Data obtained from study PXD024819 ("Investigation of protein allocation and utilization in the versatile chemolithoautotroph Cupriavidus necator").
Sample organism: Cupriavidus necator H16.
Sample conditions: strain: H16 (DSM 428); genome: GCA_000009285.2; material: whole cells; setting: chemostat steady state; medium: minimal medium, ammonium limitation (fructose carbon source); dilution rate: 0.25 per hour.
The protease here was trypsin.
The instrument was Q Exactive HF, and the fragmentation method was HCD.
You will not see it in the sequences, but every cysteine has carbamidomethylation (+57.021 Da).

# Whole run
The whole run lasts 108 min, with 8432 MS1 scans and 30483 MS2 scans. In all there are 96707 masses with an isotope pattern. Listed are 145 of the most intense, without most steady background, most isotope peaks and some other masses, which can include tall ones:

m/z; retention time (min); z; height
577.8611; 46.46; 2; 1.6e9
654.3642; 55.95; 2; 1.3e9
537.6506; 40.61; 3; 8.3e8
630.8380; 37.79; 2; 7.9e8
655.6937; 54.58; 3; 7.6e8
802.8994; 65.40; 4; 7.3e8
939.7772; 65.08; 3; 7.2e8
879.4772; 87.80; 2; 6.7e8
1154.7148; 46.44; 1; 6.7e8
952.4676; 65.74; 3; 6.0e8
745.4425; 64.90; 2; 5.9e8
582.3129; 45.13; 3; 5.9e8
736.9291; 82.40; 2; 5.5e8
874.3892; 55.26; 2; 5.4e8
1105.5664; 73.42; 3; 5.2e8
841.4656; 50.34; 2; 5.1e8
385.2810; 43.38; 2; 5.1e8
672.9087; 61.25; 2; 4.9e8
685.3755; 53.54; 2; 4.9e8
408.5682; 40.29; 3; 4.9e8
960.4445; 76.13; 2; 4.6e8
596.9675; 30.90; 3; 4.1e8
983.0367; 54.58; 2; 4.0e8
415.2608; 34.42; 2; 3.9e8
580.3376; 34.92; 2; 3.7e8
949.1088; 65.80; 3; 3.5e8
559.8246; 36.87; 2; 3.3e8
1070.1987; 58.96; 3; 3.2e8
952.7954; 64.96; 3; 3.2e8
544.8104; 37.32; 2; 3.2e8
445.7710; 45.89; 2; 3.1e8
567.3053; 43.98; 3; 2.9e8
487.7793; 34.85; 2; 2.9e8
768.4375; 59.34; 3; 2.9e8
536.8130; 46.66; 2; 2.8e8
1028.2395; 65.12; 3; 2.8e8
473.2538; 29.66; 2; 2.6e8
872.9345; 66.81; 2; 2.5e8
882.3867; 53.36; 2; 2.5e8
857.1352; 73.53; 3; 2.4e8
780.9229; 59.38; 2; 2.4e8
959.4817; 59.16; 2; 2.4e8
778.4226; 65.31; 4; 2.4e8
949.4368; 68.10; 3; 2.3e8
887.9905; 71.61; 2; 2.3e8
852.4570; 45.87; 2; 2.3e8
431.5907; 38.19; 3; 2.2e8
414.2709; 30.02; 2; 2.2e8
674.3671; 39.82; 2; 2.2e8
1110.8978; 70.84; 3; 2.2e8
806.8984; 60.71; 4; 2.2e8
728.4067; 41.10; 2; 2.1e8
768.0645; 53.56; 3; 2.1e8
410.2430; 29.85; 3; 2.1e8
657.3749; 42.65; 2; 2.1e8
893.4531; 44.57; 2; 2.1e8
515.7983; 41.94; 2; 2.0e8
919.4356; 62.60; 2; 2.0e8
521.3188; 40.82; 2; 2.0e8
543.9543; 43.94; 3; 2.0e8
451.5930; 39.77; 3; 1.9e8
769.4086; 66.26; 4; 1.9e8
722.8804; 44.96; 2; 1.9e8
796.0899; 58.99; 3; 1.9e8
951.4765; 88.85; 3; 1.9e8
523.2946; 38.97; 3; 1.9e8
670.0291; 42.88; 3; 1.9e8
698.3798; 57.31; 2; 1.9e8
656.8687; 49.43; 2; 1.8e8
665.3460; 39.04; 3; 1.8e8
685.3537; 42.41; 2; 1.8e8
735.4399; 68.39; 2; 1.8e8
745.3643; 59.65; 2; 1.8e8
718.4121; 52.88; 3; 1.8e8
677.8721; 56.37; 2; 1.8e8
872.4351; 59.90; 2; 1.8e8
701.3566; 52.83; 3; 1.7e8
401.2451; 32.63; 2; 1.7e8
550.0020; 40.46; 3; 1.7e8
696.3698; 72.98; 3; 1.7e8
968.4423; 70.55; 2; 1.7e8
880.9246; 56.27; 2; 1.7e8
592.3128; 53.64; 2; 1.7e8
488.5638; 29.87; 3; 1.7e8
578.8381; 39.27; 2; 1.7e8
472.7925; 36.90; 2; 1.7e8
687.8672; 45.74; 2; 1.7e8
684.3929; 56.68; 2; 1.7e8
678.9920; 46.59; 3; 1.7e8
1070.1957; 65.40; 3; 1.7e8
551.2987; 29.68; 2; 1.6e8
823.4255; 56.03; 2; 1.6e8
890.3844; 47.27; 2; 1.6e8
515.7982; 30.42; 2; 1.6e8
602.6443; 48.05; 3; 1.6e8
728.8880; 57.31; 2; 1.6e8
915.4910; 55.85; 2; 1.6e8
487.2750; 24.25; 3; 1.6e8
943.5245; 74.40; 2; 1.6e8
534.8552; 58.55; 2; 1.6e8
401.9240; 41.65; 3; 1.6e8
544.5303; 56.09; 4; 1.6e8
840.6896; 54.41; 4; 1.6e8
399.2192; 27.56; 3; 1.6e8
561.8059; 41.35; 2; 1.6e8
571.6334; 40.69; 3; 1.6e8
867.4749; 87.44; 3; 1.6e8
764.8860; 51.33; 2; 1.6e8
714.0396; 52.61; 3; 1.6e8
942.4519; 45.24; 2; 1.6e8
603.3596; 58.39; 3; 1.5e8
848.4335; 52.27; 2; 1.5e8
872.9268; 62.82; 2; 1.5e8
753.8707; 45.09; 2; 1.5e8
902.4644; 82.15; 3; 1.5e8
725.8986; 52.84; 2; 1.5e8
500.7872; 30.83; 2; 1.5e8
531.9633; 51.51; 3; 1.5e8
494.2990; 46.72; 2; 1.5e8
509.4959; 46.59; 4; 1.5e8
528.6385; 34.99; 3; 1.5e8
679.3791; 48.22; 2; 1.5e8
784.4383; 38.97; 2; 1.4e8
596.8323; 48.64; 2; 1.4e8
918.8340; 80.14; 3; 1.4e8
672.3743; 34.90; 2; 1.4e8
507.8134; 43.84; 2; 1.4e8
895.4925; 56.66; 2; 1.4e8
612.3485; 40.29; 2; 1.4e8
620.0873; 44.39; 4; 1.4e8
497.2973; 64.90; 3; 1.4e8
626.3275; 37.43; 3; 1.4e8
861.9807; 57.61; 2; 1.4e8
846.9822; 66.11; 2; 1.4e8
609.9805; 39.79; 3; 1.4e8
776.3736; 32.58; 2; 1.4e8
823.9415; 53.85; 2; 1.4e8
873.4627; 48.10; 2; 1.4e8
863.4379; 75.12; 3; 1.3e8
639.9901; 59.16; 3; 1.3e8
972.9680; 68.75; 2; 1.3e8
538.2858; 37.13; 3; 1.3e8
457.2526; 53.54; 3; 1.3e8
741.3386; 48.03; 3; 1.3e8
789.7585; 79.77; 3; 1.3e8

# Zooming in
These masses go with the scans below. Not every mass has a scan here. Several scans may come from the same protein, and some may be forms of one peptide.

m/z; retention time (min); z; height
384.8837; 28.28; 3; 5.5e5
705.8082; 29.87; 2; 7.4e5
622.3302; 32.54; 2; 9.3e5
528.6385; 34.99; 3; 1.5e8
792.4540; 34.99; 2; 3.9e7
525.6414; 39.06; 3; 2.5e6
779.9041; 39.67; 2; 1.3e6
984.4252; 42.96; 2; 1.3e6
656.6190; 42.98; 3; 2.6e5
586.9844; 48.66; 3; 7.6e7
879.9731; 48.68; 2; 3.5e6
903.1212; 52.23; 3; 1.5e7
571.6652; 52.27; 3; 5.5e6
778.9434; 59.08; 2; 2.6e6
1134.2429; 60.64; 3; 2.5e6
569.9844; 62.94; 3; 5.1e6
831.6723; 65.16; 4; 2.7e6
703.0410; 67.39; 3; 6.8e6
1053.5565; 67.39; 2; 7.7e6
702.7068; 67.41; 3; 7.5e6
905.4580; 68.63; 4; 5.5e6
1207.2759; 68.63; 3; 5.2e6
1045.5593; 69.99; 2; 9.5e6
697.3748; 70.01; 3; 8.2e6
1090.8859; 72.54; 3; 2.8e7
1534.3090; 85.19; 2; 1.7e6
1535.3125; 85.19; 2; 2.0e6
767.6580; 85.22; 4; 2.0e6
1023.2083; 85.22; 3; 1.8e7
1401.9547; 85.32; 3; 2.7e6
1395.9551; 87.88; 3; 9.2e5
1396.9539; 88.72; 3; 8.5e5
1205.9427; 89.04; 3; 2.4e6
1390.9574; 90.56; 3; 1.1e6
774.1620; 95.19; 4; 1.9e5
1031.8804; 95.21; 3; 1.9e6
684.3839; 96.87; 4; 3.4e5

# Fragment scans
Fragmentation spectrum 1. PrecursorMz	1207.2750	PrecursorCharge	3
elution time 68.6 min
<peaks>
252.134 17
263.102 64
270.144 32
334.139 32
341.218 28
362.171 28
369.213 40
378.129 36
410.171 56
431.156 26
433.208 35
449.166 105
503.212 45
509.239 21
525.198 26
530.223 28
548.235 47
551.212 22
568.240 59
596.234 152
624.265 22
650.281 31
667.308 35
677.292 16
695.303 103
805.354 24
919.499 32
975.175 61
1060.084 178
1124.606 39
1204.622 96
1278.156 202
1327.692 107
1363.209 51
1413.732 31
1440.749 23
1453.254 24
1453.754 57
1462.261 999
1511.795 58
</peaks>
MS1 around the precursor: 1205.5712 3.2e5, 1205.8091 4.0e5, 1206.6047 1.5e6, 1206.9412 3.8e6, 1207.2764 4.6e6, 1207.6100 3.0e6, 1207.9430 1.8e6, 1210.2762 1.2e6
Marked peaks:
- 1440.749: y14
- 919.499: y19²⁺
- 1060.084: y22²⁺
- 1124.606: y23²⁺
- 1204.622: y24²⁺
- 1278.156: y25²⁺
- 1327.692: y26²⁺
- 1363.209: y27²⁺
- 1413.732: y28²⁺
- 1462.261: y29²⁺
- 1511.795: y30²⁺
- 334.139: b3
- 449.166: b4
- 596.234: b5
- 695.303: b6
- 1453.254: y29-H2O²⁺
- 1453.754: y29-NH3²⁺
- 431.156: b4-H2O
- 677.292: b6-H2O
- 568.240: a5
- 667.308: a6
- 252.134: int. PTA-H2O
- 263.102: int. DF
- 270.144: int. PTA
- 341.218: int. IGAV
- 362.171: int. DFV
- 369.213: int. VPTA
- 378.129: int. DFD
- 410.171: int. FDF
- 509.239: int. FDFV
- 525.198: int. DFDF
First choice: ADFDFVPTAVFCEPAIGAVGLTEAQAIAAAGRPER at M+2
Match confidence: probable, 90%
Could also be: n/a
Source protein: FAD-dependent oxidoreductase (E6A55_18990, A0AAE5ZGT6)

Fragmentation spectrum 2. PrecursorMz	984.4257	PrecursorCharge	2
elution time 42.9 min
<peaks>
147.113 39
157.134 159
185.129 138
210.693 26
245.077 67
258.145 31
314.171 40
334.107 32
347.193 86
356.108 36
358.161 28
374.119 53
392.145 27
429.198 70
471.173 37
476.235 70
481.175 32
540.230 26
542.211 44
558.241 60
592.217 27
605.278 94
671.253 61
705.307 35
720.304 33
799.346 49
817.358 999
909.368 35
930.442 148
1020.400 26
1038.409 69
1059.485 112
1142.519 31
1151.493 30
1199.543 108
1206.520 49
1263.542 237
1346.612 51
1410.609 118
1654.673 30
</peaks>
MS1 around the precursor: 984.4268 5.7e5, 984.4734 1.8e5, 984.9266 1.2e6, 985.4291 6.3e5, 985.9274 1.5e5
Marked peaks:
- 147.113: y1
- 347.193: y3
- 476.235: y4
- 605.278: y5
- 720.304: y6
- 817.358: y7
- 930.442: y8
- 1059.485: y9
- 1206.520: y10
- 1263.542: y11
- 1410.609: y12
- 1654.673: y14
- 185.129: b2
- 314.171: b3
- 429.198: b4
- 558.241: b5
- 705.307: b6
- 909.368: b8
- 1038.409: b9
- 1151.493: b10
- 258.145: y2-H2O
- 799.346: y7-H2O
- 1142.519: y10-CH4SO
- 1199.543: y11-CH4SO
- 1346.612: y12-CH4SO
- 540.230: b5-H2O
- 1020.400: b9-H2O
- 157.134: a2
- 245.077: int. ED
- 334.107: int. GM[+15.9949]E
- 356.108: int. EDE-H2O
- 358.161: int. LED
- 374.119: int. EDE
- 392.145: int. DEF
- 471.173: int. PDEE
- 481.175: int. EFGM[+15.9949]
- 542.211: int. PDEEA
- 671.253: int. PDEEAE
First choice: ALEDEFGM[+15.9949]EIPDEEAEK
Match confidence: confident, 99%
Could also be: n/a
Source protein: Acyl carrier protein (acpP, Q0K8M2)

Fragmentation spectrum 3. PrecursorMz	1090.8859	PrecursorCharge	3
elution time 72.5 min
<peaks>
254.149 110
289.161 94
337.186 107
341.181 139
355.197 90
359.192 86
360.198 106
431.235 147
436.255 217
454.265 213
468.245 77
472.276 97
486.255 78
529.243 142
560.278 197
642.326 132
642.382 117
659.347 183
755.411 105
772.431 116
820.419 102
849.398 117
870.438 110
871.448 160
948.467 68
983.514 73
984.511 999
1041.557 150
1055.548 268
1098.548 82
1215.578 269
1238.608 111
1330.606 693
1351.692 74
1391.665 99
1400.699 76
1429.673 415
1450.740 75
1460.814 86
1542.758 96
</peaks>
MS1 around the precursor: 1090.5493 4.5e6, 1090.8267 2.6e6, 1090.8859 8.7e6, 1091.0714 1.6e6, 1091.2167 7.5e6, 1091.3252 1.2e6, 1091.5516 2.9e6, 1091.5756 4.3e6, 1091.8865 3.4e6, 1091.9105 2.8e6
Marked peaks:
- 289.161: y2
- 360.198: y3
- 431.235: y4
- 560.278: y5
- 659.347: y6
- 772.431: y7
- 984.511: y9
- 1055.548: y10
- 1215.578: y11
- 1330.606: y12
- 1429.673: y13
- 1542.758: y14
- 359.192: b4
- 472.276: b5
- 642.326: y6-NH3
- 755.411: y7-NH3
- 870.438: y8-NH3
- 254.149: b3-H2O
- 341.181: b4-H2O
- 454.265: b5-H2O
- 529.243: int. PCTAV
- 871.448: y8-NH3 M+1
First choice: ATVSLPCTAVLIDLDGTLVDCAPDIVEAANR at M+1
Match confidence: probable, 90%
Could also be: n/a
Source protein: Phosphoglycolate phosphatase, plasmid (cbbZP, P40853)

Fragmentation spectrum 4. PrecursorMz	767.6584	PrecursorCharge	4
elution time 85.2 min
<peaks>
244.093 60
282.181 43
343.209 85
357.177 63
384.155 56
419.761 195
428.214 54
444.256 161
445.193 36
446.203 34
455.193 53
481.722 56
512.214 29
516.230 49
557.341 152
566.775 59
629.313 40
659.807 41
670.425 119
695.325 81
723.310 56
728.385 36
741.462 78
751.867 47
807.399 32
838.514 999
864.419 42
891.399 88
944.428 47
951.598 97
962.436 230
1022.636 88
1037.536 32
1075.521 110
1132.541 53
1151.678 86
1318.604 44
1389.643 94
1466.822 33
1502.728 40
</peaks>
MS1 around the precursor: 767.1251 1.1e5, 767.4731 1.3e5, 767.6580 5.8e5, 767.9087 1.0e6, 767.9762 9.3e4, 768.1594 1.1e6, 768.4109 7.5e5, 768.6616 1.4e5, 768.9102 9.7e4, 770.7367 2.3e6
Marked peaks:
- 343.209: y3
- 444.256: y4
- 557.341: y5
- 670.425: y6
- 741.462: y7
- 838.514: y8
- 419.761: y8²⁺
- 951.598: y9
- 1022.636: y10
- 1151.678: y11
- 1466.822: y14
- 384.155: b3
- 455.193: b4
- 512.214: b5
- 723.310: b8
- 891.399: b10
- 962.436: b11
- 1075.521: b12
- 1132.541: b13
- 1318.604: b15
- 1389.643: b16
- 1502.728: b17
- 944.428: b11-H2O
- 244.093: int. GAD
- 282.181: int. ALP
- 357.177: int. LGAD
- 445.193: int. DSLE
First choice: YGYAGPGGPAALGADALVDSLEALPALLTPAR
Match confidence: confident, 99%
Could also be: n/a
Source protein: Phosphoglycolate phosphatase, plasmid (cbbZP, P40853)

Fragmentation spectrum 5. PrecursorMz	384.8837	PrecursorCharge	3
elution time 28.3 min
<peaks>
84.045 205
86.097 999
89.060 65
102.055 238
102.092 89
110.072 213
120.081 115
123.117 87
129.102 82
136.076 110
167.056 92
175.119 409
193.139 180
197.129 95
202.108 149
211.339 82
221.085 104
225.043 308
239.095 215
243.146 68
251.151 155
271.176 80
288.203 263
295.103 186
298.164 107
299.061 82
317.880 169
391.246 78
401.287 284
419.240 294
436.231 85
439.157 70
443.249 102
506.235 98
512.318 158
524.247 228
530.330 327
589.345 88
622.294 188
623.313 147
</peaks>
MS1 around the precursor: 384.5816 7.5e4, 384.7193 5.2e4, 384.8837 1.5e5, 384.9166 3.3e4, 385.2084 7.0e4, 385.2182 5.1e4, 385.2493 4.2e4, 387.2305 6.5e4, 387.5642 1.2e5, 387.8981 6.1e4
Marked peaks:
- 175.119: y1
- 288.203: y2
- 401.287: y3
- 530.330: y4
- 251.151: b2
- 524.247: b5
- 623.313: b6
- 271.176: y2-NH3
- 512.318: y4-H2O
- 506.235: b5-H2O
- 84.045: imm E-H2O
- 86.097: imm L/I
- 102.055: imm E
- 110.072: imm H
First choice: LHESGVEILR
Match confidence: confident, 99%
Could also be: n/a
Source protein: FAD-dependent oxidoreductase (E6A55_18990, A0AAE5ZGT6)

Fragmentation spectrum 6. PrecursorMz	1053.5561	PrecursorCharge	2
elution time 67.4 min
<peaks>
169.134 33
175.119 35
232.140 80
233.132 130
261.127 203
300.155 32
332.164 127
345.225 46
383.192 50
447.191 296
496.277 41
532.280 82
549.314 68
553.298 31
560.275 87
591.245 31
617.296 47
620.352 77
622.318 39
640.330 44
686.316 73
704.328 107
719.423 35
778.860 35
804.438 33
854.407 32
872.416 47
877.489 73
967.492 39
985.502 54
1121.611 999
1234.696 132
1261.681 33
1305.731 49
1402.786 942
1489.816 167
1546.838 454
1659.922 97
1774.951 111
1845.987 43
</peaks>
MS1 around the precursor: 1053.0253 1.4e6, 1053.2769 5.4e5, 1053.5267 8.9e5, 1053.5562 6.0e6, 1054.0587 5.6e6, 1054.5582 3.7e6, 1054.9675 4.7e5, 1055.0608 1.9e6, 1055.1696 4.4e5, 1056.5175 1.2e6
Marked peaks:
- 175.119: y1
- 232.140: y2
- 345.225: y3
- 549.314: y5
- 620.352: y6
- 719.423: y7
- 877.489: y9
- 1121.611: y11
- 1234.696: y12
- 1305.731: y13
- 1402.786: y14
- 1489.816: y15
- 1546.838: y16
- 1659.922: y17
- 1774.951: y18
- 1845.987: y19
- 261.127: b2
- 332.164: b3
- 447.191: b4
- 560.275: b5
- 617.296: b6
- 704.328: b7
- 872.416: b9
- 985.502: b10
- 383.192: b4-CH4SO
- 496.277: b5-CH4SO
- 553.298: b6-CH4SO
- 640.330: b7-CH4SO
- 686.316: b7-H2O
- 854.407: b9-H2O
- 967.492: b10-H2O
- 233.132: a2
- 532.280: a5
- 300.155: int. LAD
First choice: M[+15.9949]LADLGSPALPFGTVAGFIGR
Match confidence: confident, 99%
Could also be: n/a
Source protein: Phosphoglycolate phosphatase, plasmid (cbbZP, P40853)

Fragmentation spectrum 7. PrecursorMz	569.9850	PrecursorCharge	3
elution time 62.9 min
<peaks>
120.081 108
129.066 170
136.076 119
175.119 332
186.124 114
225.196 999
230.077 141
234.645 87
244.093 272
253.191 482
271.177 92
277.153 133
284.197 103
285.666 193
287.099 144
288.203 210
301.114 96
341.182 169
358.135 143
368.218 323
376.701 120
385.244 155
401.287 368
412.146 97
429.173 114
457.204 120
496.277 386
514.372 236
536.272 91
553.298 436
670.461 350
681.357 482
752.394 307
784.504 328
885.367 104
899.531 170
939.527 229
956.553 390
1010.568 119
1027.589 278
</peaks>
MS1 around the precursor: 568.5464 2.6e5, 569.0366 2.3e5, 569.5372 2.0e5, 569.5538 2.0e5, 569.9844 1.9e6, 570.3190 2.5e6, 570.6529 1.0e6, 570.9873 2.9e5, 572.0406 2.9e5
Marked peaks: no assignments
First choice: no confident match

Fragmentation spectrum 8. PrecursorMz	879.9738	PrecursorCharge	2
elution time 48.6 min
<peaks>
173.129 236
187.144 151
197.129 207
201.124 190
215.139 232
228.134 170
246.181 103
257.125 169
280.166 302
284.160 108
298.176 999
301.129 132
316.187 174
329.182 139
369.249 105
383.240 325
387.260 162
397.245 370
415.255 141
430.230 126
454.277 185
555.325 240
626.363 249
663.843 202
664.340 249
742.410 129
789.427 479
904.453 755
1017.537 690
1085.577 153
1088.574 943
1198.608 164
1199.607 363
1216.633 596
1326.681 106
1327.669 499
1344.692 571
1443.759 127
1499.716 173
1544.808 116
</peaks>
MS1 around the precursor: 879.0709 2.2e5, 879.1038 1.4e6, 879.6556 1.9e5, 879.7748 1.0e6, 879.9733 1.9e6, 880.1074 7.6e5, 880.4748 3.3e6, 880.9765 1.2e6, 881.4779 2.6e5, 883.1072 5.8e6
Marked peaks:
- 246.181: y2
- 383.240: y3
- 454.277: y4
- 555.325: y5
- 626.363: y6
- 789.427: y7
- 904.453: y8
- 1017.537: y9
- 1088.574: y10
- 1216.633: y11
- 1344.692: y12
- 1443.759: y13
- 1544.808: y14
- 215.139: b2
- 316.187: b3
- 415.255: b4
- 742.410: b7
- 1199.607: y11-NH3
- 1326.681: y12-H2O
- 1327.669: y12-NH3
- 663.843: y12-H2O²⁺
- 664.340: y12-NH3²⁺
- 197.129: b2-H2O
- 298.176: b3-H2O
- 397.245: b4-H2O
- 187.144: a2
- 387.260: a4
- 173.129: int. TV-CO
- 201.124: int. TV
- 228.134: int. VQ
- 257.125: int. QQ
- 329.182: int. TVQ
- 430.230: int. TTVQ
First choice: ITTVQQAIDYATAHVK
Match confidence: confident, 99%
Could also be: n/a
Source protein: Acyl carrier protein (acpP, Q0K8M2)

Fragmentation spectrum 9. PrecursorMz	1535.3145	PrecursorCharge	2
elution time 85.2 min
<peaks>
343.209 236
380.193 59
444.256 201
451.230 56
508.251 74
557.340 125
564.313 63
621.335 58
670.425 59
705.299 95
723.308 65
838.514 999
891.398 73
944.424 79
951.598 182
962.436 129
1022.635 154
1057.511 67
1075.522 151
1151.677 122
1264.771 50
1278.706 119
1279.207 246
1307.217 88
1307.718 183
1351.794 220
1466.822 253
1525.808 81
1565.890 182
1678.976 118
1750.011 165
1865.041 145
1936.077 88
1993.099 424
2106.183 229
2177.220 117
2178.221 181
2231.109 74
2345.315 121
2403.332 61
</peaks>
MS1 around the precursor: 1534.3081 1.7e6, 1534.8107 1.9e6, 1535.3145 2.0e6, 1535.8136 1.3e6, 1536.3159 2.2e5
Marked peaks:
- 343.209: y3
- 444.256: y4
- 557.340: y5
- 670.425: y6
- 838.514: y8
- 951.598: y9
- 1022.635: y10
- 1151.677: y11
- 1264.771: y12
- 1351.794: y13
- 1466.822: y14
- 1565.890: y15
- 1678.976: y16
- 1750.011: y17
- 1865.041: y18
- 1936.077: y19
- 1993.099: y20
- 2106.183: y21
- 2177.220: y22
- 2345.315: y24
- 1278.706: y27²⁺
- 1307.217: y28²⁺
- 723.308: b8
- 891.398: b10
- 962.436: b11
- 1075.522: b12
- 705.299: b8-H2O
- 944.424: b11-H2O
- 1057.511: b12-H2O
- 1525.808: precursor-NH3²⁺
- 380.193: int. PGGPA
- 451.230: int. PGGPAA
- 1279.207: y27²⁺ M+1
- 1307.718: y28²⁺ M+1
- 2178.221: y22 M+1
First choice: YGYAGPGGPAALGADALVDSLEALPALLTPAR at M+2
Match confidence: confident, 99%
Could also be: n/a
Source protein: Phosphoglycolate phosphatase, plasmid (cbbZP, P40853)

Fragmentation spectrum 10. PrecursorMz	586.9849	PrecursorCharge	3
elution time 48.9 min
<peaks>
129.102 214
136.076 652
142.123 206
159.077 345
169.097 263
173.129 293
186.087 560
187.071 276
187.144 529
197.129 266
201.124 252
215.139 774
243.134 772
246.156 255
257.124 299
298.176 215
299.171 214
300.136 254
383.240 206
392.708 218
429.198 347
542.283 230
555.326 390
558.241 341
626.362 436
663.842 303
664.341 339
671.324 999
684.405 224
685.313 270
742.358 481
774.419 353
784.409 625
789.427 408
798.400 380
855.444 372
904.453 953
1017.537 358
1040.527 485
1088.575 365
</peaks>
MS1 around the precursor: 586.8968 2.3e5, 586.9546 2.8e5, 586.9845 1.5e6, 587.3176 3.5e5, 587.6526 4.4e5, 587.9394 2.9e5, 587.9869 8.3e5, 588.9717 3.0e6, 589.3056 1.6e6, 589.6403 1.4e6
Same neutral mass as scan 8, in a different charge state and at about the same time. The peaks in common include that scan's b2, y3, y5, y6, y7, y8, y9 and y10.
Marked peaks:
- 383.240: y3
- 555.326: y5
- 626.362: y6
- 789.427: y7
- 904.453: y8
- 1017.537: y9
- 1088.575: y10
- 215.139: b2
- 129.102: y1-H2O
- 663.842: y12-H2O²⁺
- 664.341: y12-NH3²⁺
- 197.129: b2-H2O
- 298.176: b3-H2O
- 798.400: b15-NH3²⁺
- 187.144: a2
- 173.129: int. TV-CO
- 201.124: int. TV
- 257.124: int. QQ
- 136.076: imm Y
First choice: ITTVQQAIDYATAHVK
Match confidence: confident, 99%
Could also be: n/a
Source protein: Acyl carrier protein (acpP, Q0K8M2)

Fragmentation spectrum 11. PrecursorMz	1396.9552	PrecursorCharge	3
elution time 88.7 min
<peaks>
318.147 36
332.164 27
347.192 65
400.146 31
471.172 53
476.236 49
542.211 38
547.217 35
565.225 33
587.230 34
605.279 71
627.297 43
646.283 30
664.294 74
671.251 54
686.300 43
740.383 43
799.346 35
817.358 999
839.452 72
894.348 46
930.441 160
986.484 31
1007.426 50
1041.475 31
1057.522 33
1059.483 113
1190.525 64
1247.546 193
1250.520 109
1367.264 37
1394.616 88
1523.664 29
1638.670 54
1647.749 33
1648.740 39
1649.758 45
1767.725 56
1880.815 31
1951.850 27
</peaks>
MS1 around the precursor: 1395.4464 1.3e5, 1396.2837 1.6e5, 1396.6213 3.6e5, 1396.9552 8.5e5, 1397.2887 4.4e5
Against scan 2, the neutral mass is about 2221.01 Da heavier. Recurring here: scan 2's y3, y4, y5, y7, y8 and y9.
Marked peaks:
- 347.192: y3
- 476.236: y4
- 605.279: y5
- 817.358: y7
- 930.441: y8
- 1059.483: y9
- 1190.525: y10
- 1247.546: y11
- 1394.616: y12
- 1523.664: y13
- 1767.725: y15
- 1880.815: y16
- 1951.850: y17
- 565.225: b5
- 664.294: b6
- 894.348: b8
- 1007.426: b9
- 1250.520: b12
- 799.346: y7-H2O
- 1041.475: y9-H2O
- 400.146: b4-H2O
- 547.217: b5-H2O
- 646.283: b6-H2O
- 471.172: int. PDEE
- 542.211: int. PDEEA
- 671.251: int. PDEEAE
First choice: NESSFVN[+0.9840]DLGADSLDTVELVMALEDEFGMEIPDEEAEK
Match confidence: probable, 95%
Could also be: n/a
Source protein: Acyl carrier protein (acpP, Q0K8M2)

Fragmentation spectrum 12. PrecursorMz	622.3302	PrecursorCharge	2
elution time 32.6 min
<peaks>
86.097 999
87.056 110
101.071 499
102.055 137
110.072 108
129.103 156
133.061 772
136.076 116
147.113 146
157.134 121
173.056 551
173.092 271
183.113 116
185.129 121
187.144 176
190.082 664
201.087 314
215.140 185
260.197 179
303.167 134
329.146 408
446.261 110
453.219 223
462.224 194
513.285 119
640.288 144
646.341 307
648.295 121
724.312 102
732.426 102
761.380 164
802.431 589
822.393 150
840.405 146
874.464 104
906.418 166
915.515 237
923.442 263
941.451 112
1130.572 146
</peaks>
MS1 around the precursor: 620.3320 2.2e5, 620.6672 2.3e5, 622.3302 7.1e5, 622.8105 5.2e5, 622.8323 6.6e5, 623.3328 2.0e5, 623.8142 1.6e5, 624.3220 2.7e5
Marked peaks:
- 147.113: y1
- 260.197: y2
- 446.261: y4
- 646.341: y6
- 802.431: y8
- 915.515: y9
- 201.087: b2
- 329.146: b3
- 129.103: y1-H2O
- 513.285: y10-H2O²⁺
- 173.092: a2
- 86.097: imm L/I
- 101.071: imm Q
- 102.055: imm E
First choice: AEQLGVAEADIK
Match confidence: confident, 99%
Could also be: n/a
Source protein: Acyl carrier protein (acpP, Q0K8M2)

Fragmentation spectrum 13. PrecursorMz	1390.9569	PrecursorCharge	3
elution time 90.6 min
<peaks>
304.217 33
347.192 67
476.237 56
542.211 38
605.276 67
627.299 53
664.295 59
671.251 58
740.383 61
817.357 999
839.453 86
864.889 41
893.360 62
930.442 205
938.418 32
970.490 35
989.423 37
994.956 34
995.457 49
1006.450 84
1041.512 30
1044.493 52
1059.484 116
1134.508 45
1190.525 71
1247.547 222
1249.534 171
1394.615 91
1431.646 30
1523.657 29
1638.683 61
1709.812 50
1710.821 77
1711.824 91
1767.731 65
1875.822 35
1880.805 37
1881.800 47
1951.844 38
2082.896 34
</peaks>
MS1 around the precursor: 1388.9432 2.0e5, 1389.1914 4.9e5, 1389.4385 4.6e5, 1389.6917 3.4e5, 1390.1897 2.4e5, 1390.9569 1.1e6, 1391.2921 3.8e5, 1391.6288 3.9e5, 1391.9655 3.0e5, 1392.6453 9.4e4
Marked peaks: no assignments
First choice: none found

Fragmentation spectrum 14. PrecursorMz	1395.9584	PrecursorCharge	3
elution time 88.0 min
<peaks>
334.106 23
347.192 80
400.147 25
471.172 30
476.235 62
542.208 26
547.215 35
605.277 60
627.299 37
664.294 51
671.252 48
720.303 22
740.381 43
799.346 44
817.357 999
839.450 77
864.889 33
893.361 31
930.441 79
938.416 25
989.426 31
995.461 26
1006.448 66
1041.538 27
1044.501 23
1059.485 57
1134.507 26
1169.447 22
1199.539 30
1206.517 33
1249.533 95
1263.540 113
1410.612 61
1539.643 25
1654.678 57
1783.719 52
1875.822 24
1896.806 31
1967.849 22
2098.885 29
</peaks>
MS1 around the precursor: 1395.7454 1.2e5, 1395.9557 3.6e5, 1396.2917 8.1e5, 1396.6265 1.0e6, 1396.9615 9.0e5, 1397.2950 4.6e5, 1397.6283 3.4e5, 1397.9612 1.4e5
Marked peaks:
- 347.192: y3
- 476.235: y4
- 605.277: y5
- 720.303: y6
- 817.357: y7
- 930.441: y8
- 1059.485: y9
- 1206.517: y10
- 1263.540: y11
- 1410.612: y12
- 1539.643: y13
- 1654.678: y14
- 1783.719: y15
- 1896.806: y16
- 1967.849: y17
- 2098.885: y18
- 664.294: b6
- 893.361: b8
- 1006.448: b9
- 1134.507: b11
- 1249.533: b12
- 1875.822: b18
- 799.346: y7-H2O
- 1199.539: y11-CH4SO
- 400.147: b4-H2O
- 547.215: b5-H2O
- 989.426: b9-NH3
- 334.106: int. GM[+15.9949]E
- 471.172: int. PDEE
- 542.208: int. PDEEA
- 671.252: int. PDEEAE
First choice: NESSFVNDLGADS[-18.0106]LDTVELVMALEDEFGM[+15.9949]EIPDEEAEK
Match confidence: possible, 40%
Could also be: NESSFVNDLGADSLD[-18.0106]TVELVMALEDEFGM[+15.9949]EIPDEEAEK [unlikely, 25%]; NESSFVNDLGADSLDT[-18.0106]VELVMALEDEFGM[+15.9949]EIPDEEAEK [unlikely, 15%]; NESSFVNDLGADSLDTVE[-18.0106]LVMALEDEFGM[+15.9949]EIPDEEAEK [unlikely, 5%]
Source protein: Acyl carrier protein (acpP, Q0K8M2)

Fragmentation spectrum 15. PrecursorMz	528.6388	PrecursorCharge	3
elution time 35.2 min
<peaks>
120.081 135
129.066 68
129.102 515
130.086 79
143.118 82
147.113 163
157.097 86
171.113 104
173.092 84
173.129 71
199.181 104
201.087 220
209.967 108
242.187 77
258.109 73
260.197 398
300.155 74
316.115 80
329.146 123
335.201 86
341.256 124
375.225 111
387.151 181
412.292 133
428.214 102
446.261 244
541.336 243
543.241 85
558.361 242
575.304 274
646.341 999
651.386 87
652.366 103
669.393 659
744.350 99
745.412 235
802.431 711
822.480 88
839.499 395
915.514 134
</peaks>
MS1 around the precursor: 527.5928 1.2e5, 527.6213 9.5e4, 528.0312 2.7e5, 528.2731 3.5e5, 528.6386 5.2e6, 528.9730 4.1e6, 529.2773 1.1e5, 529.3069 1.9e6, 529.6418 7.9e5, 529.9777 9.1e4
Compared with scan 12, the neutral mass is about 340.25 Da heavier. The peaks in common include scan 12's y1, y2, y4, y6, y8 and y9. Moved by the same mass: that scan's b2 to 541.336 (b5 here), b3 to 669.393 (b6 here).
Marked peaks:
- 147.113: y1
- 260.197: y2
- 375.225: y3
- 446.261: y4
- 575.304: y5
- 646.341: y6
- 745.412: y7
- 802.431: y8
- 915.514: y9
- 242.187: b2
- 341.256: b3
- 412.292: b4
- 541.336: b5
- 669.393: b6
- 335.201: b6²⁺
- 839.499: b8
- 129.102: y1-H2O
- 130.086: y1-NH3
- 651.386: b6-H2O
- 652.366: b6-NH3
- 822.480: b8-NH3
- 143.118: int. VA-CO
- 157.097: int. GV
- 171.113: int. VA
- 173.092: int. AE-CO
- 201.087: int. AE
- 258.109: int. EQ
- 300.155: int. VAE
- 316.115: int. EAD
- 329.146: int. AEQ
- 387.151: int. AEAD
- 428.214: int. VAEQ
First choice: KIVAEQLGVAEADIK
Match confidence: confident, 99%
Could also be: n/a
Source protein: Acyl carrier protein (acpP, Q0K8M2)

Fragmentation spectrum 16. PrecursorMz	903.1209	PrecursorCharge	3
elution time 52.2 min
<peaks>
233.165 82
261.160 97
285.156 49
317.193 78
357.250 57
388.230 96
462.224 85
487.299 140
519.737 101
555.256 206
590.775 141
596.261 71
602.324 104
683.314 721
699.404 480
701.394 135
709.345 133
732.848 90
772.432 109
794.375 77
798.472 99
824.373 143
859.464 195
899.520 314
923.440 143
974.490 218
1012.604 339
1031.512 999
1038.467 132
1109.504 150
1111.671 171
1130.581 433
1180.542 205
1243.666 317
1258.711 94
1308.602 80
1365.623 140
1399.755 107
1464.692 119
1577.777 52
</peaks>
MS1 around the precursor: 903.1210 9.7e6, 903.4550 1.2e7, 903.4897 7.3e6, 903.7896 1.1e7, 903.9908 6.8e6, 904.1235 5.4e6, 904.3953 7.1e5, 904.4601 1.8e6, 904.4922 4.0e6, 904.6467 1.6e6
Marked peaks:
- 317.193: y3
- 388.230: y4
- 487.299: y5
- 602.324: y6
- 701.394: y7
- 772.432: y8
- 859.464: y9
- 974.490: y10
- 1031.512: y11
- 1130.581: y12
- 1243.666: y13
- 1399.755: y15
- 596.261: b5
- 709.345: b6
- 824.373: b7
- 923.440: b8
- 462.224: b8²⁺
- 1038.467: b9
- 519.737: b9²⁺
- 1109.504: b10
- 555.256: b10²⁺
- 1180.542: b11
- 590.775: b11²⁺
- 1308.602: b12
- 1365.623: b13
- 683.314: b13²⁺
- 1464.692: b14
- 732.848: b14²⁺
- 1577.777: b15
- 285.156: int. QGV
First choice: HACNLLDVDAAQGVLVGDSAVDVAAAR
Match confidence: confident, 99%
Could also be: n/a
Source protein: Phosphoglycolate phosphatase, plasmid (cbbZP, P40853)
Apparently also in the isolation window: LFADTM[+15.9949]VITVPASSPIK, charge 2, m/z 903.49; its peaks: b2 261.160, y3 357.250, y7 699.404, b7 794.375, y8 798.472, y9 899.520, y10 1012.604, y11 1111.671, y12 1258.711

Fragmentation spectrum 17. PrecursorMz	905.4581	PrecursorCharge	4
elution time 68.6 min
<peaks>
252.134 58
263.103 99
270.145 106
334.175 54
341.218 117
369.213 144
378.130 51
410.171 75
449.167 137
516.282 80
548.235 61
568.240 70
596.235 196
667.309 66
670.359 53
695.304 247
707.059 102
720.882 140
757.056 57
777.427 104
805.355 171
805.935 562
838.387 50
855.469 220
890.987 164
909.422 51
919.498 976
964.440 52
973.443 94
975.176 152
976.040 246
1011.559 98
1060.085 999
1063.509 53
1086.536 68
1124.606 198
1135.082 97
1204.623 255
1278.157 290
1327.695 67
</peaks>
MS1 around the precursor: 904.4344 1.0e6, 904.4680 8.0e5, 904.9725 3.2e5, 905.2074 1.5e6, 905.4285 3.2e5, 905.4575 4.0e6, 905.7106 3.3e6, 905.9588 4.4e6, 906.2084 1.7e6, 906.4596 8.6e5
Marked peaks:
- 670.359: y13²⁺
- 720.882: y14²⁺
- 777.427: y15²⁺
- 805.935: y16²⁺
- 855.469: y17²⁺
- 890.987: y18²⁺
- 919.498: y19²⁺
- 976.040: y20²⁺
- 1060.085: y22²⁺
- 707.059: y22³⁺
- 1124.606: y23²⁺
- 1204.623: y24²⁺
- 1278.157: y25²⁺
- 1327.695: y26²⁺
- 975.176: y29³⁺
- 449.167: b4
- 596.235: b5
- 695.304: b6
- 964.440: b9
- 1063.509: b10
- 568.240: a5
- 667.309: a6
- 252.134: int. PTA-H2O
- 263.103: int. DF
- 270.145: int. PTA
- 341.218: int. IGAV
- 369.213: int. VPTA
- 378.130: int. DFD
- 410.171: int. FDF
- 516.282: int. PTAVF
First choice: ADFDFVPTAVFCEPAIGAVGLTEAQAIAAAGRPER at M+1
Match confidence: confident, 99%
Could also be: n/a
Source protein: FAD-dependent oxidoreductase (E6A55_18990, A0AAE5ZGT6)

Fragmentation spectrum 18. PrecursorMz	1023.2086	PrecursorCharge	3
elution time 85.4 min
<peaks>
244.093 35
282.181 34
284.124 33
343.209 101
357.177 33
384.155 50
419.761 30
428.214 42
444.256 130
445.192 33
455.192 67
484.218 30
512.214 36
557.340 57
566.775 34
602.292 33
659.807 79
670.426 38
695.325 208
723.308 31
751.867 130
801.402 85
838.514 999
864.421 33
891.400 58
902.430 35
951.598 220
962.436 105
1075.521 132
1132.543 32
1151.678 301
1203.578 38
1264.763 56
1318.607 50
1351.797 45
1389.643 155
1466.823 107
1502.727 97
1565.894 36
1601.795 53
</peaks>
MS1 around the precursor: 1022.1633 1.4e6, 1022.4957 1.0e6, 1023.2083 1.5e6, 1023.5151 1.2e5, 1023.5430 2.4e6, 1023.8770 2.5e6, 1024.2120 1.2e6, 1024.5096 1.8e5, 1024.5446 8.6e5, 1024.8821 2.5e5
The same neutral mass as scan 4, in a different charge state and at about the same time. Recurring here: scan 4's y4, y5, y6, y8, y8²⁺, y9, y11 and y14.
Marked peaks:
- 343.209: y3
- 444.256: y4
- 557.340: y5
- 670.426: y6
- 838.514: y8
- 419.761: y8²⁺
- 951.598: y9
- 1151.678: y11
- 1264.763: y12
- 1351.797: y13
- 1466.823: y14
- 1565.894: y15
- 384.155: b3
- 455.192: b4
- 512.214: b5
- 723.308: b8
- 891.400: b10
- 962.436: b11
- 1075.521: b12
- 1132.543: b13
- 1203.578: b14
- 1318.607: b15
- 1389.643: b16
- 1502.727: b17
- 1601.795: b18
- 484.218: a5
- 244.093: int. GAD
- 282.181: int. ALP
- 357.177: int. LGAD
- 445.192: int. DSLE
First choice: YGYAGPGGPAALGADALVDSLEALPALLTPAR
Match confidence: confident, 99%
Could also be: n/a
Source protein: Phosphoglycolate phosphatase, plasmid (cbbZP, P40853)

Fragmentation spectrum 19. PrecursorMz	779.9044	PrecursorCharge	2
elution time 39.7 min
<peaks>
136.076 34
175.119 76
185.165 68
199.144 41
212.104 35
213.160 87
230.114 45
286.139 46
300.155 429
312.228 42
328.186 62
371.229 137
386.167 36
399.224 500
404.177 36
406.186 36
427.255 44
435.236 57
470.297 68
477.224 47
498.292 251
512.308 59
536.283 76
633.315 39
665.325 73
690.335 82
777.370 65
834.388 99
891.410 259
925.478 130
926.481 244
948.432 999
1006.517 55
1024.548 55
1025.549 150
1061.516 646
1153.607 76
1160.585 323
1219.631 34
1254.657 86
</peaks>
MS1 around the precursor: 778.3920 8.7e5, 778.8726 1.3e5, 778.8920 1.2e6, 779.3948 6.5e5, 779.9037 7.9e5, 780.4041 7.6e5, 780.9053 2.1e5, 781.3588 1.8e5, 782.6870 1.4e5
Marked peaks:
- 175.119: y1
- 406.186: y3
- 477.224: y4
- 633.315: y6
- 690.335: y7
- 777.370: y8
- 834.388: y9
- 891.410: y10
- 948.432: y11
- 1061.516: y12
- 1160.585: y13
- 300.155: b3
- 399.224: b4
- 498.292: b5
- 371.229: a4
- 470.297: a5
- 185.165: int. LV-CO
- 199.144: int. VV
- 213.160: int. LV
- 312.228: int. LVV
- 328.186: int. DLV
- 427.255: int. DLVV
First choice: ADLVVIGGGSGGVACAR
Match confidence: confident, 99%
Could also be: n/a
Source protein: FAD-dependent oxidoreductase (E6A55_18990, A0AAE5ZGT6)

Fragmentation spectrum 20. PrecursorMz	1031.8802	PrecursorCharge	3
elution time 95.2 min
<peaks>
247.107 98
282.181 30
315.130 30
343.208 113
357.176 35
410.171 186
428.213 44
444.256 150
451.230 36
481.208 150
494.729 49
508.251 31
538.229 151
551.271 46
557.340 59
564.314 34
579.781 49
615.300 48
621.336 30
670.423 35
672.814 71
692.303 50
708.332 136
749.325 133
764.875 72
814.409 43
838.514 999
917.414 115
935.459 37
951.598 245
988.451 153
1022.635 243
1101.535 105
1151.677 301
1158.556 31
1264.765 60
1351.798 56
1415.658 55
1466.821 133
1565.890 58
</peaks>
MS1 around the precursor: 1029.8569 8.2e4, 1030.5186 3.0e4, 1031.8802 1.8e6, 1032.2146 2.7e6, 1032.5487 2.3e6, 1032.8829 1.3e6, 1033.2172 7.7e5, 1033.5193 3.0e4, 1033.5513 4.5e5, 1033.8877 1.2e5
Relative to scan 4, the neutral mass is about 26.01 Da heavier. Shared peaks include that scan's y4, y5, y6, y8, y9, y10, y11 and y14. Moved by the same mass: scan 4's b3 to 410.171, b4 to 481.208, b5 to 538.229, b8 to 749.325, b10 to 917.414.
Marked peaks:
- 343.208: y3
- 444.256: y4
- 557.340: y5
- 670.423: y6
- 838.514: y8
- 951.598: y9
- 1022.635: y10
- 1151.677: y11
- 1264.765: y12
- 1351.798: y13
- 1466.821: y14
- 1565.890: y15
- 247.107: b2
- 410.171: b3
- 481.208: b4
- 538.229: b5
- 692.303: b7
- 749.325: b8
- 917.414: b10
- 988.451: b11
- 1101.535: b12
- 1158.556: b13
- 1415.658: b16
- 282.181: int. ALP
- 315.130: int. GADA
- 357.176: int. LGAD
- 451.230: int. PGGPAA
First choice: [+26.0157]-YGYAGPGGPAALGADALVDSLEALPALLTPAR
Match confidence: probable, 85%
Could also be: n/a
Source protein: Phosphoglycolate phosphatase, plasmid (cbbZP, P40853)

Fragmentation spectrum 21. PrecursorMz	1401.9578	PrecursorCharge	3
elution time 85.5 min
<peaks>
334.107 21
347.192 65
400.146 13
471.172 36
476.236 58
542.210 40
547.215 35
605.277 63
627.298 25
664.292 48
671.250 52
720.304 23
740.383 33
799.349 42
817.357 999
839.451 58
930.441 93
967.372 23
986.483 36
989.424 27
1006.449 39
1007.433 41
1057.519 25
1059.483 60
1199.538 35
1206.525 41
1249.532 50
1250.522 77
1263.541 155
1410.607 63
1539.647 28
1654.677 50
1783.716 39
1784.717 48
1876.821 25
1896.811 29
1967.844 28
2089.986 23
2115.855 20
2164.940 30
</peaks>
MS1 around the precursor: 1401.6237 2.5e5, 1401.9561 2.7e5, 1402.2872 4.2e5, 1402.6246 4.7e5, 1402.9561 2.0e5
Compared with scan 2, the neutral mass is about 2236.01 Da heavier. The peaks in common include scan 2's y6, y7, y8, y9, y10, y11, y12 and y14.
Marked peaks:
- 347.192: y3
- 476.236: y4
- 605.277: y5
- 720.304: y6
- 817.357: y7
- 930.441: y8
- 1059.483: y9
- 1206.525: y10
- 1263.541: y11
- 1410.607: y12
- 1539.647: y13
- 1654.677: y14
- 1783.716: y15
- 1896.811: y16
- 1967.844: y17
- 664.292: b6
- 1006.449: b9
- 1249.532: b12
- 799.349: y7-H2O
- 1199.538: y11-CH4SO
- 400.146: b4-H2O
- 547.215: b5-H2O
- 989.424: b9-NH3
- 1876.821: b18-NH3
- 334.107: int. GM[+15.9949]E
- 471.172: int. PDEE
- 542.210: int. PDEEA
- 671.250: int. PDEEAE
- 1784.717: y15 M+1
First choice: NESSFVNDLGADSLDTVELVMALEDEFGM[+15.9949]EIPDEEAEK
Match confidence: probable, 90%
Could also be: n/a
Source protein: Acyl carrier protein (acpP, Q0K8M2)

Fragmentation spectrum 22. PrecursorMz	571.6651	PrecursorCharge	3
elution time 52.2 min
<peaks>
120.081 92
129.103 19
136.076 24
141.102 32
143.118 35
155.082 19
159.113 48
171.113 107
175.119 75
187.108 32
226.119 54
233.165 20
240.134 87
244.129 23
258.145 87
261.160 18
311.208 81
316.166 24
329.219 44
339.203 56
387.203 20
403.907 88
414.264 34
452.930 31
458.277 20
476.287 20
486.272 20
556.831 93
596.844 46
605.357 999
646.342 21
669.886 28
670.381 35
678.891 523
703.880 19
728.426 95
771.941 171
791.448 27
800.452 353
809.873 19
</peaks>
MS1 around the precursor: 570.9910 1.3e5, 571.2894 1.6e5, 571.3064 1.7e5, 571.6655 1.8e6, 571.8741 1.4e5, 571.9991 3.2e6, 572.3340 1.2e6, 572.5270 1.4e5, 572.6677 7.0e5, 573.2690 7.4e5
Marked peaks:
- 175.119: y1
- 414.264: y8²⁺
- 556.831: y11²⁺
- 605.357: y12²⁺
- 678.891: y13²⁺
- 728.426: y14²⁺
- 771.941: y15²⁺
- 800.452: y16²⁺
- 171.113: b2
- 258.145: b3
- 596.844: y12-NH3²⁺
- 669.886: y13-H2O²⁺
- 670.381: y13-NH3²⁺
- 791.448: y16-H2O²⁺
- 240.134: b3-H2O
- 339.203: b4-H2O
- 486.272: b5-H2O
- 143.118: a2
- 155.082: int. PG
- 159.113: int. SV-CO
- 187.108: int. SV
- 226.119: int. GSV-H2O
- 244.129: int. GSV
- 120.081: imm F
First choice: LGSVFPGVEAGLAALRR
Match confidence: confident, 99%
Could also be: n/a
Source protein: Phosphoglycolate phosphatase, plasmid (cbbZP, P40853)

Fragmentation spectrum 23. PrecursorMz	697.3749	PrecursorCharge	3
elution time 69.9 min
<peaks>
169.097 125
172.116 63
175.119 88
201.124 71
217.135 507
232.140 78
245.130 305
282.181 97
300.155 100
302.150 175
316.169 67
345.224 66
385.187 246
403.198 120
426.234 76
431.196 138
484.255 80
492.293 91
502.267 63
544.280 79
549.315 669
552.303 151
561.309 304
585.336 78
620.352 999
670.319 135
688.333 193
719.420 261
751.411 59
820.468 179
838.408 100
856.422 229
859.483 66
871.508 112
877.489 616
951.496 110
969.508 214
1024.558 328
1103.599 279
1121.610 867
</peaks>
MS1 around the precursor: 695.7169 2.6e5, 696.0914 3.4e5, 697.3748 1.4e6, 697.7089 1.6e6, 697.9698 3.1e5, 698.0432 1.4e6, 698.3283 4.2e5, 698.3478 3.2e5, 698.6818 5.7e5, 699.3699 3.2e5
Relative to scan 6, the neutral mass is about 15.99 Da lighter. Shared peaks include scan 6's y1, y2, y3, y5, y6, y7, y9 and y11. Shifted by that mass: that scan's b2 to 245.130, b3 to 316.169, b4 to 431.196, b5 to 544.280, b7 to 688.333.
Marked peaks:
- 175.119: y1
- 232.140: y2
- 345.224: y3
- 492.293: y4
- 549.315: y5
- 620.352: y6
- 719.420: y7
- 820.468: y8
- 877.489: y9
- 1024.558: y10
- 1121.610: y11
- 561.309: y11²⁺
- 245.130: b2
- 316.169: b3
- 431.196: b4
- 544.280: b5
- 688.333: b7
- 856.422: b9
- 969.508: b10
- 859.483: y9-H2O
- 1103.599: y11-H2O
- 552.303: y11-H2O²⁺
- 670.319: b7-H2O
- 838.408: b9-H2O
- 951.496: b10-H2O
- 217.135: a2
- 403.198: a4
- 169.097: int. PA
- 201.124: int. TV
- 282.181: int. PAL
- 300.155: int. LAD
- 302.150: int. PFG
- 502.267: int. PFGTV
First choice: MLADLGSPALPFGTVAGFIGR
Match confidence: confident, 99%
Could also be: n/a
Source protein: Phosphoglycolate phosphatase, plasmid (cbbZP, P40853)

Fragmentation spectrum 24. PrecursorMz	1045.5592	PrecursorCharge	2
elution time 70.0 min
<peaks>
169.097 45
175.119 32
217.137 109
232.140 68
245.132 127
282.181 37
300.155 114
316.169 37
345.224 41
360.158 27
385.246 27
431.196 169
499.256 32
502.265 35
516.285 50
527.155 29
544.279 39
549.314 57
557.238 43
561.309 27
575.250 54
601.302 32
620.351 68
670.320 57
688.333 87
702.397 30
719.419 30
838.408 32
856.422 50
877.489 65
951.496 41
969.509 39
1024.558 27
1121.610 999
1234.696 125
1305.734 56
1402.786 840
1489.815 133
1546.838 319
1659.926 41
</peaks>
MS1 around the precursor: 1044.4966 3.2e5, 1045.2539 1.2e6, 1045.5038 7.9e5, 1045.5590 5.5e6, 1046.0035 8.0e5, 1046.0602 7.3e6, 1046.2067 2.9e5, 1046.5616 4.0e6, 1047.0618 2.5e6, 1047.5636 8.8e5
The same neutral mass as scan 23, at another charge and at about the same time. Shared peaks include scan 23's y3, y5, y6, y7, y9, y10, y11 and y11²⁺.
Marked peaks:
- 175.119: y1
- 232.140: y2
- 345.224: y3
- 549.314: y5
- 620.351: y6
- 719.419: y7
- 877.489: y9
- 1024.558: y10
- 1121.610: y11
- 561.309: y11²⁺
- 1234.696: y12
- 1305.734: y13
- 1402.786: y14
- 1489.815: y15
- 1546.838: y16
- 1659.926: y17
- 245.132: b2
- 316.169: b3
- 431.196: b4
- 544.279: b5
- 601.302: b6
- 688.333: b7
- 856.422: b9
- 969.509: b10
- 702.397: y7-NH3
- 670.320: b7-H2O
- 838.408: b9-H2O
- 951.496: b10-H2O
- 217.137: a2
- 516.285: a5
- 169.097: int. PA
- 282.181: int. PAL
- 300.155: int. LAD
- 502.265: int. PFGTV
First choice: MLADLGSPALPFGTVAGFIGR
Match confidence: confident, 99%
Could also be: n/a
Source protein: Phosphoglycolate phosphatase, plasmid (cbbZP, P40853)

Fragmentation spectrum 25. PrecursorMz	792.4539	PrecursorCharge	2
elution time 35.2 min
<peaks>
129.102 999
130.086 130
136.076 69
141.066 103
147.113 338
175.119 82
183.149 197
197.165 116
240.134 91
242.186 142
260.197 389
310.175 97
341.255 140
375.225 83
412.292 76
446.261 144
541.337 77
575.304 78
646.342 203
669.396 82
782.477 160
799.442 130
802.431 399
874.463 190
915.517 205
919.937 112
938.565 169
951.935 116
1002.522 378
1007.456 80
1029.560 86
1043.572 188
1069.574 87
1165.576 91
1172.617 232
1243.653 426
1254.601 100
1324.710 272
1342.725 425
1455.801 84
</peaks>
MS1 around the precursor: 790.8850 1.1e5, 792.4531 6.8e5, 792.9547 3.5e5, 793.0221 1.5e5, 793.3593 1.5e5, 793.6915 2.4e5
The same neutral mass as scan 15, in a different charge state and at about the same time. The peaks in common include scan 15's y1, y2, y3, y4, y5, y6, y8 and y9.
Marked peaks:
- 147.113: y1
- 260.197: y2
- 375.225: y3
- 446.261: y4
- 575.304: y5
- 646.342: y6
- 802.431: y8
- 915.517: y9
- 1043.572: y10
- 1172.617: y11
- 1243.653: y12
- 1342.725: y13
- 1455.801: y14
- 242.186: b2
- 341.255: b3
- 412.292: b4
- 541.337: b5
- 669.396: b6
- 782.477: b7
- 938.565: b9
- 1324.710: b13
- 129.102: y1-H2O
- 130.086: y1-NH3
First choice: KIVAEQLGVAEADIK
Match confidence: confident, 99%
Could also be: n/a
Source protein: Acyl carrier protein (acpP, Q0K8M2)

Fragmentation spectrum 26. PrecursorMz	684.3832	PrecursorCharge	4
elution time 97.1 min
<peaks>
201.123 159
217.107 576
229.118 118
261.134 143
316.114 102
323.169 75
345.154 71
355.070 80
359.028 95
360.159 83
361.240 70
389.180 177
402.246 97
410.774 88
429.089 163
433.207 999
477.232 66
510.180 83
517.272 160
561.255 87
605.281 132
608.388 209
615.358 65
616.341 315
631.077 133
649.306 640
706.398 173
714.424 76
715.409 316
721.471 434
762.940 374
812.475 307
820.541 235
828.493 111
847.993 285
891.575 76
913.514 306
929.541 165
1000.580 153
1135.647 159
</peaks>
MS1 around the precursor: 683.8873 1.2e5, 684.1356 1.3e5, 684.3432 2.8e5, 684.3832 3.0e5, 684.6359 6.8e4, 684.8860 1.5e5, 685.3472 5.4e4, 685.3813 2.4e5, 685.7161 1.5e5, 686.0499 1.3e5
Marked peaks: no assignments
First choice: unassigned

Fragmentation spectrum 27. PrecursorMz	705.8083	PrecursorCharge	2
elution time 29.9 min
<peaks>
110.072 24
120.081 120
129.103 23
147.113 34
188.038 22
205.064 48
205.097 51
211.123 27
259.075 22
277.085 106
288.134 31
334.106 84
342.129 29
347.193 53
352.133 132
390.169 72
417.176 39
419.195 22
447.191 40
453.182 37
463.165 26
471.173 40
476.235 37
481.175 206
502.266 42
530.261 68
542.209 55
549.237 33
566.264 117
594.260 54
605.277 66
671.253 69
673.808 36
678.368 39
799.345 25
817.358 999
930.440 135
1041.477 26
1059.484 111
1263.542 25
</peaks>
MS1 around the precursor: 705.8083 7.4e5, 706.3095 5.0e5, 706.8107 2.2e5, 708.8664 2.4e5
Compared with scan 2, this peptide measures about 557.23 Da lighter. Shared peaks include scan 2's y1, y3, y4, y5, y7, y8, y9 and y11. Moved by the same mass: that scan's b8 to 352.133 (b3 here), b9 to 481.175 (b4 here), b10 to 594.260 (b5 here).
Marked peaks:
- 147.113: y1
- 347.193: y3
- 476.235: y4
- 605.277: y5
- 817.358: y7
- 930.440: y8
- 1059.484: y9
- 1263.542: y11
- 205.097: b2
- 352.133: b3
- 481.175: b4
- 594.260: b5
- 129.103: y1-H2O
- 799.345: y7-H2O
- 1041.477: y9-H2O
- 288.134: b3-CH4SO
- 417.176: b4-CH4SO
- 463.165: b4-H2O
- 530.261: b5-CH4SO
- 453.182: a4
- 566.264: a5
- 673.808: precursor-CH4SO²⁺
- 205.064: int. GM[+15.9949]
- 259.075: int. M[+15.9949]E-H2O
- 277.085: int. M[+15.9949]E
- 334.106: int. GM[+15.9949]E
- 342.129: int. PDE
- 390.169: int. M[+15.9949]EI
- 447.191: int. GM[+15.9949]EI
- 471.173: int. PDEE
- 542.209: int. PDEEA
- 671.253: int. PDEEAE
- 120.081: imm F
First choice: FGM[+15.9949]EIPDEEAEK
Match confidence: confident, 99%
Could also be: n/a
Source protein: Acyl carrier protein (acpP, Q0K8M2)

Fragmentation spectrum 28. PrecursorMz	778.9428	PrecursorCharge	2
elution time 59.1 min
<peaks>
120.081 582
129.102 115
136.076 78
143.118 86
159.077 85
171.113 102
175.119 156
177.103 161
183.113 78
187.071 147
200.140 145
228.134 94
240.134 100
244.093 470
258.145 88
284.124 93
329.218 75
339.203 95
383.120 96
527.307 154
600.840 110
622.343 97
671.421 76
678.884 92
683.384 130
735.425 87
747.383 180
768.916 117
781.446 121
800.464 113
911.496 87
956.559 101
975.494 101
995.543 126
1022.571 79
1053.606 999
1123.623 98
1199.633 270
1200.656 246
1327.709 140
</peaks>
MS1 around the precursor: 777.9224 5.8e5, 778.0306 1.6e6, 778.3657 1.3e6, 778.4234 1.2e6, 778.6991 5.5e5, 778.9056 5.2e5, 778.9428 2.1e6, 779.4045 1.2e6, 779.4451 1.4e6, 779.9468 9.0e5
Relative to scan 22, the neutral mass is about 156.10 Da lighter. Shared peaks include scan 22's b2, b3 and y1. Shifted by that mass, divided by the ion's charge: scan 22's y12²⁺ to 527.307 (y11²⁺ here), y13²⁺ to 600.840 (y12²⁺ here).
Marked peaks:
- 175.119: y1
- 671.421: y7
- 800.464: y8
- 956.559: y10
- 1053.606: y11
- 527.307: y11²⁺
- 600.840: y12²⁺
- 171.113: b2
- 258.145: b3
- 240.134: b3-H2O
- 339.203: b4-H2O
- 143.118: a2
- 120.081: imm F
First choice: LGSVFPGVEAGLAALR
Match confidence: confident, 99%
Could also be: n/a
Source protein: Phosphoglycolate phosphatase, plasmid (cbbZP, P40853)
Apparently also in the isolation window: DAGLGFDVAYTSVLK, charge 2, m/z 778.40; its peaks: b2 187.071, b3 244.093, y7 781.446, y9 995.543, y11 1199.633

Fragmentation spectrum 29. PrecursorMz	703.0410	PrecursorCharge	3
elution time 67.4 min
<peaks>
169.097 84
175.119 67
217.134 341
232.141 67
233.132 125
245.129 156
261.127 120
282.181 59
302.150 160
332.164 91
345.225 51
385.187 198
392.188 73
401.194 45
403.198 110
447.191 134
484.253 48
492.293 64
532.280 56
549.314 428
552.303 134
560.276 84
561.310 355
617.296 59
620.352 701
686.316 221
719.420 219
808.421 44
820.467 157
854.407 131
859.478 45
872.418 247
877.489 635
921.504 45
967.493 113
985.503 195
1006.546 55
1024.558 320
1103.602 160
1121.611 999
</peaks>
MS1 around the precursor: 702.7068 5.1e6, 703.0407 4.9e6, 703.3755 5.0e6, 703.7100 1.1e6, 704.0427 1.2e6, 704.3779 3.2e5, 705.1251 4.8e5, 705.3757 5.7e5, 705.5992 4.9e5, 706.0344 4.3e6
Marked peaks:
- 175.119: y1
- 232.141: y2
- 345.225: y3
- 492.293: y4
- 549.314: y5
- 620.352: y6
- 719.420: y7
- 820.467: y8
- 877.489: y9
- 1024.558: y10
- 1121.611: y11
- 561.310: y11²⁺
- 261.127: b2
- 332.164: b3
- 447.191: b4
- 560.276: b5
- 617.296: b6
- 872.418: b9
- 985.503: b10
- 859.478: y9-H2O
- 1006.546: y10-H2O
- 1103.602: y11-H2O
- 552.303: y11-H2O²⁺
- 686.316: b7-H2O
- 808.421: b9-CH4SO
- 854.407: b9-H2O
- 921.504: b10-CH4SO
- 967.493: b10-H2O
- 233.132: a2
- 532.280: a5
- 169.097: int. PA
- 217.134: int. PF-CO
- 245.129: int. PF
- 282.181: int. PAL
- 302.150: int. PFG
- 403.198: int. PFGT
First choice: M[+15.9949]LADLGSPALPFGTVAGFIGR at M+1
Match confidence: confident, 99%
Could also be: n/a
Source protein: Phosphoglycolate phosphatase, plasmid (cbbZP, P40853)

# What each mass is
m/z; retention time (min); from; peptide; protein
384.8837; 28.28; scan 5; LHESGVEILR; FAD-dependent oxidoreductase (A0AAE5ZGT6)
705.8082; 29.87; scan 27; FGM[+15.9949]EIPDEEAEK; acpP
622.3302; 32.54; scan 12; AEQLGVAEADIK; acpP
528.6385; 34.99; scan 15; KIVAEQLGVAEADIK; acpP
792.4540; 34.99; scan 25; KIVAEQLGVAEADIK; acpP
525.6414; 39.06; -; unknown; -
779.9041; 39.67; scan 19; ADLVVIGGGSGGVACAR; FAD-dependent oxidoreductase (A0AAE5ZGT6)
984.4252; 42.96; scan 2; ALEDEFGM[+15.9949]EIPDEEAEK; acpP
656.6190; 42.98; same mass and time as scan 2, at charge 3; ALEDEFGM[+15.9949]EIPDEEAEK; acpP
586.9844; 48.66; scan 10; ITTVQQAIDYATAHVK; acpP
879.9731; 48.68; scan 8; ITTVQQAIDYATAHVK; acpP
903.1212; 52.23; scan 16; HACNLLDVDAAQGVLVGDSAVDVAAAR; cbbZP
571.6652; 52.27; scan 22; LGSVFPGVEAGLAALRR; cbbZP
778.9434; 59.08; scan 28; LGSVFPGVEAGLAALR; cbbZP
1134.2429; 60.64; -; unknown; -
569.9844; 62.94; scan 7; unknown; -
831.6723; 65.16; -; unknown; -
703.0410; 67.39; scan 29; M[+15.9949]LADLGSPALPFGTVAGFIGR at M+1; cbbZP
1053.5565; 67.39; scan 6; M[+15.9949]LADLGSPALPFGTVAGFIGR; cbbZP
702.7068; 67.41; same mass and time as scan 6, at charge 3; M[+15.9949]LADLGSPALPFGTVAGFIGR; cbbZP
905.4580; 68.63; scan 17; ADFDFVPTAVFCEPAIGAVGLTEAQAIAAAGRPER at M+1; FAD-dependent oxidoreductase (A0AAE5ZGT6)
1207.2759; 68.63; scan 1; ADFDFVPTAVFCEPAIGAVGLTEAQAIAAAGRPER at M+2; FAD-dependent oxidoreductase (A0AAE5ZGT6)
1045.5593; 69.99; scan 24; MLADLGSPALPFGTVAGFIGR; cbbZP
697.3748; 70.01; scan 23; MLADLGSPALPFGTVAGFIGR; cbbZP
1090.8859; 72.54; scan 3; ATVSLPCTAVLIDLDGTLVDCAPDIVEAANR at M+1; cbbZP
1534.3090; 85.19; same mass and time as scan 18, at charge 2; YGYAGPGGPAALGADALVDSLEALPALLTPAR; cbbZP
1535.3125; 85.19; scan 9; YGYAGPGGPAALGADALVDSLEALPALLTPAR at M+2; cbbZP
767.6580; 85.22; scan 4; YGYAGPGGPAALGADALVDSLEALPALLTPAR; cbbZP
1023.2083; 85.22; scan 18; YGYAGPGGPAALGADALVDSLEALPALLTPAR; cbbZP
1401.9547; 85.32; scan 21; NESSFVNDLGADSLDTVELVMALEDEFGM[+15.9949]EIPDEEAEK; acpP
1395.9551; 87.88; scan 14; NESSFVNDLGADS[-18.0106]LDTVELVMALEDEFGM[+15.9949]EIPDEEAEK (site uncertain); acpP
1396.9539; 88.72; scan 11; NESSFVN[+0.9840]DLGADSLDTVELVMALEDEFGMEIPDEEAEK; acpP
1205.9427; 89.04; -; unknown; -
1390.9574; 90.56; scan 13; unknown; -
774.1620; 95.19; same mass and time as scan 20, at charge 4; [+26.0157]-YGYAGPGGPAALGADALVDSLEALPALLTPAR; cbbZP
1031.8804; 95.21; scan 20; [+26.0157]-YGYAGPGGPAALGADALVDSLEALPALLTPAR; cbbZP
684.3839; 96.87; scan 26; unknown; -

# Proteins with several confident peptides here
- Scans 1, 5, 17 and 19: 3 peptides of FAD-dependent oxidoreductase (E6A55_18990, A0AAE5ZGT6). These scans cover residues 46-62, 139-148 and 374-408 of its 489 residues.
- Scans 2, 8, 10, 11, 12, 14, 15, 21, 25 and 27: 6 peptides of Acyl carrier protein (acpP, Q0K8M2). These scans cover residues 10-78 of its 79 residues.
- Scans 3, 4, 6, 9, 16, 18, 20, 22, 23, 24, 28 and 29: 6 peptides of Phosphoglycolate phosphatase, plasmid (cbbZP, P40853). These scans cover residues 2-53, 92-108, 158-184 and 195-226 of its 231 residues.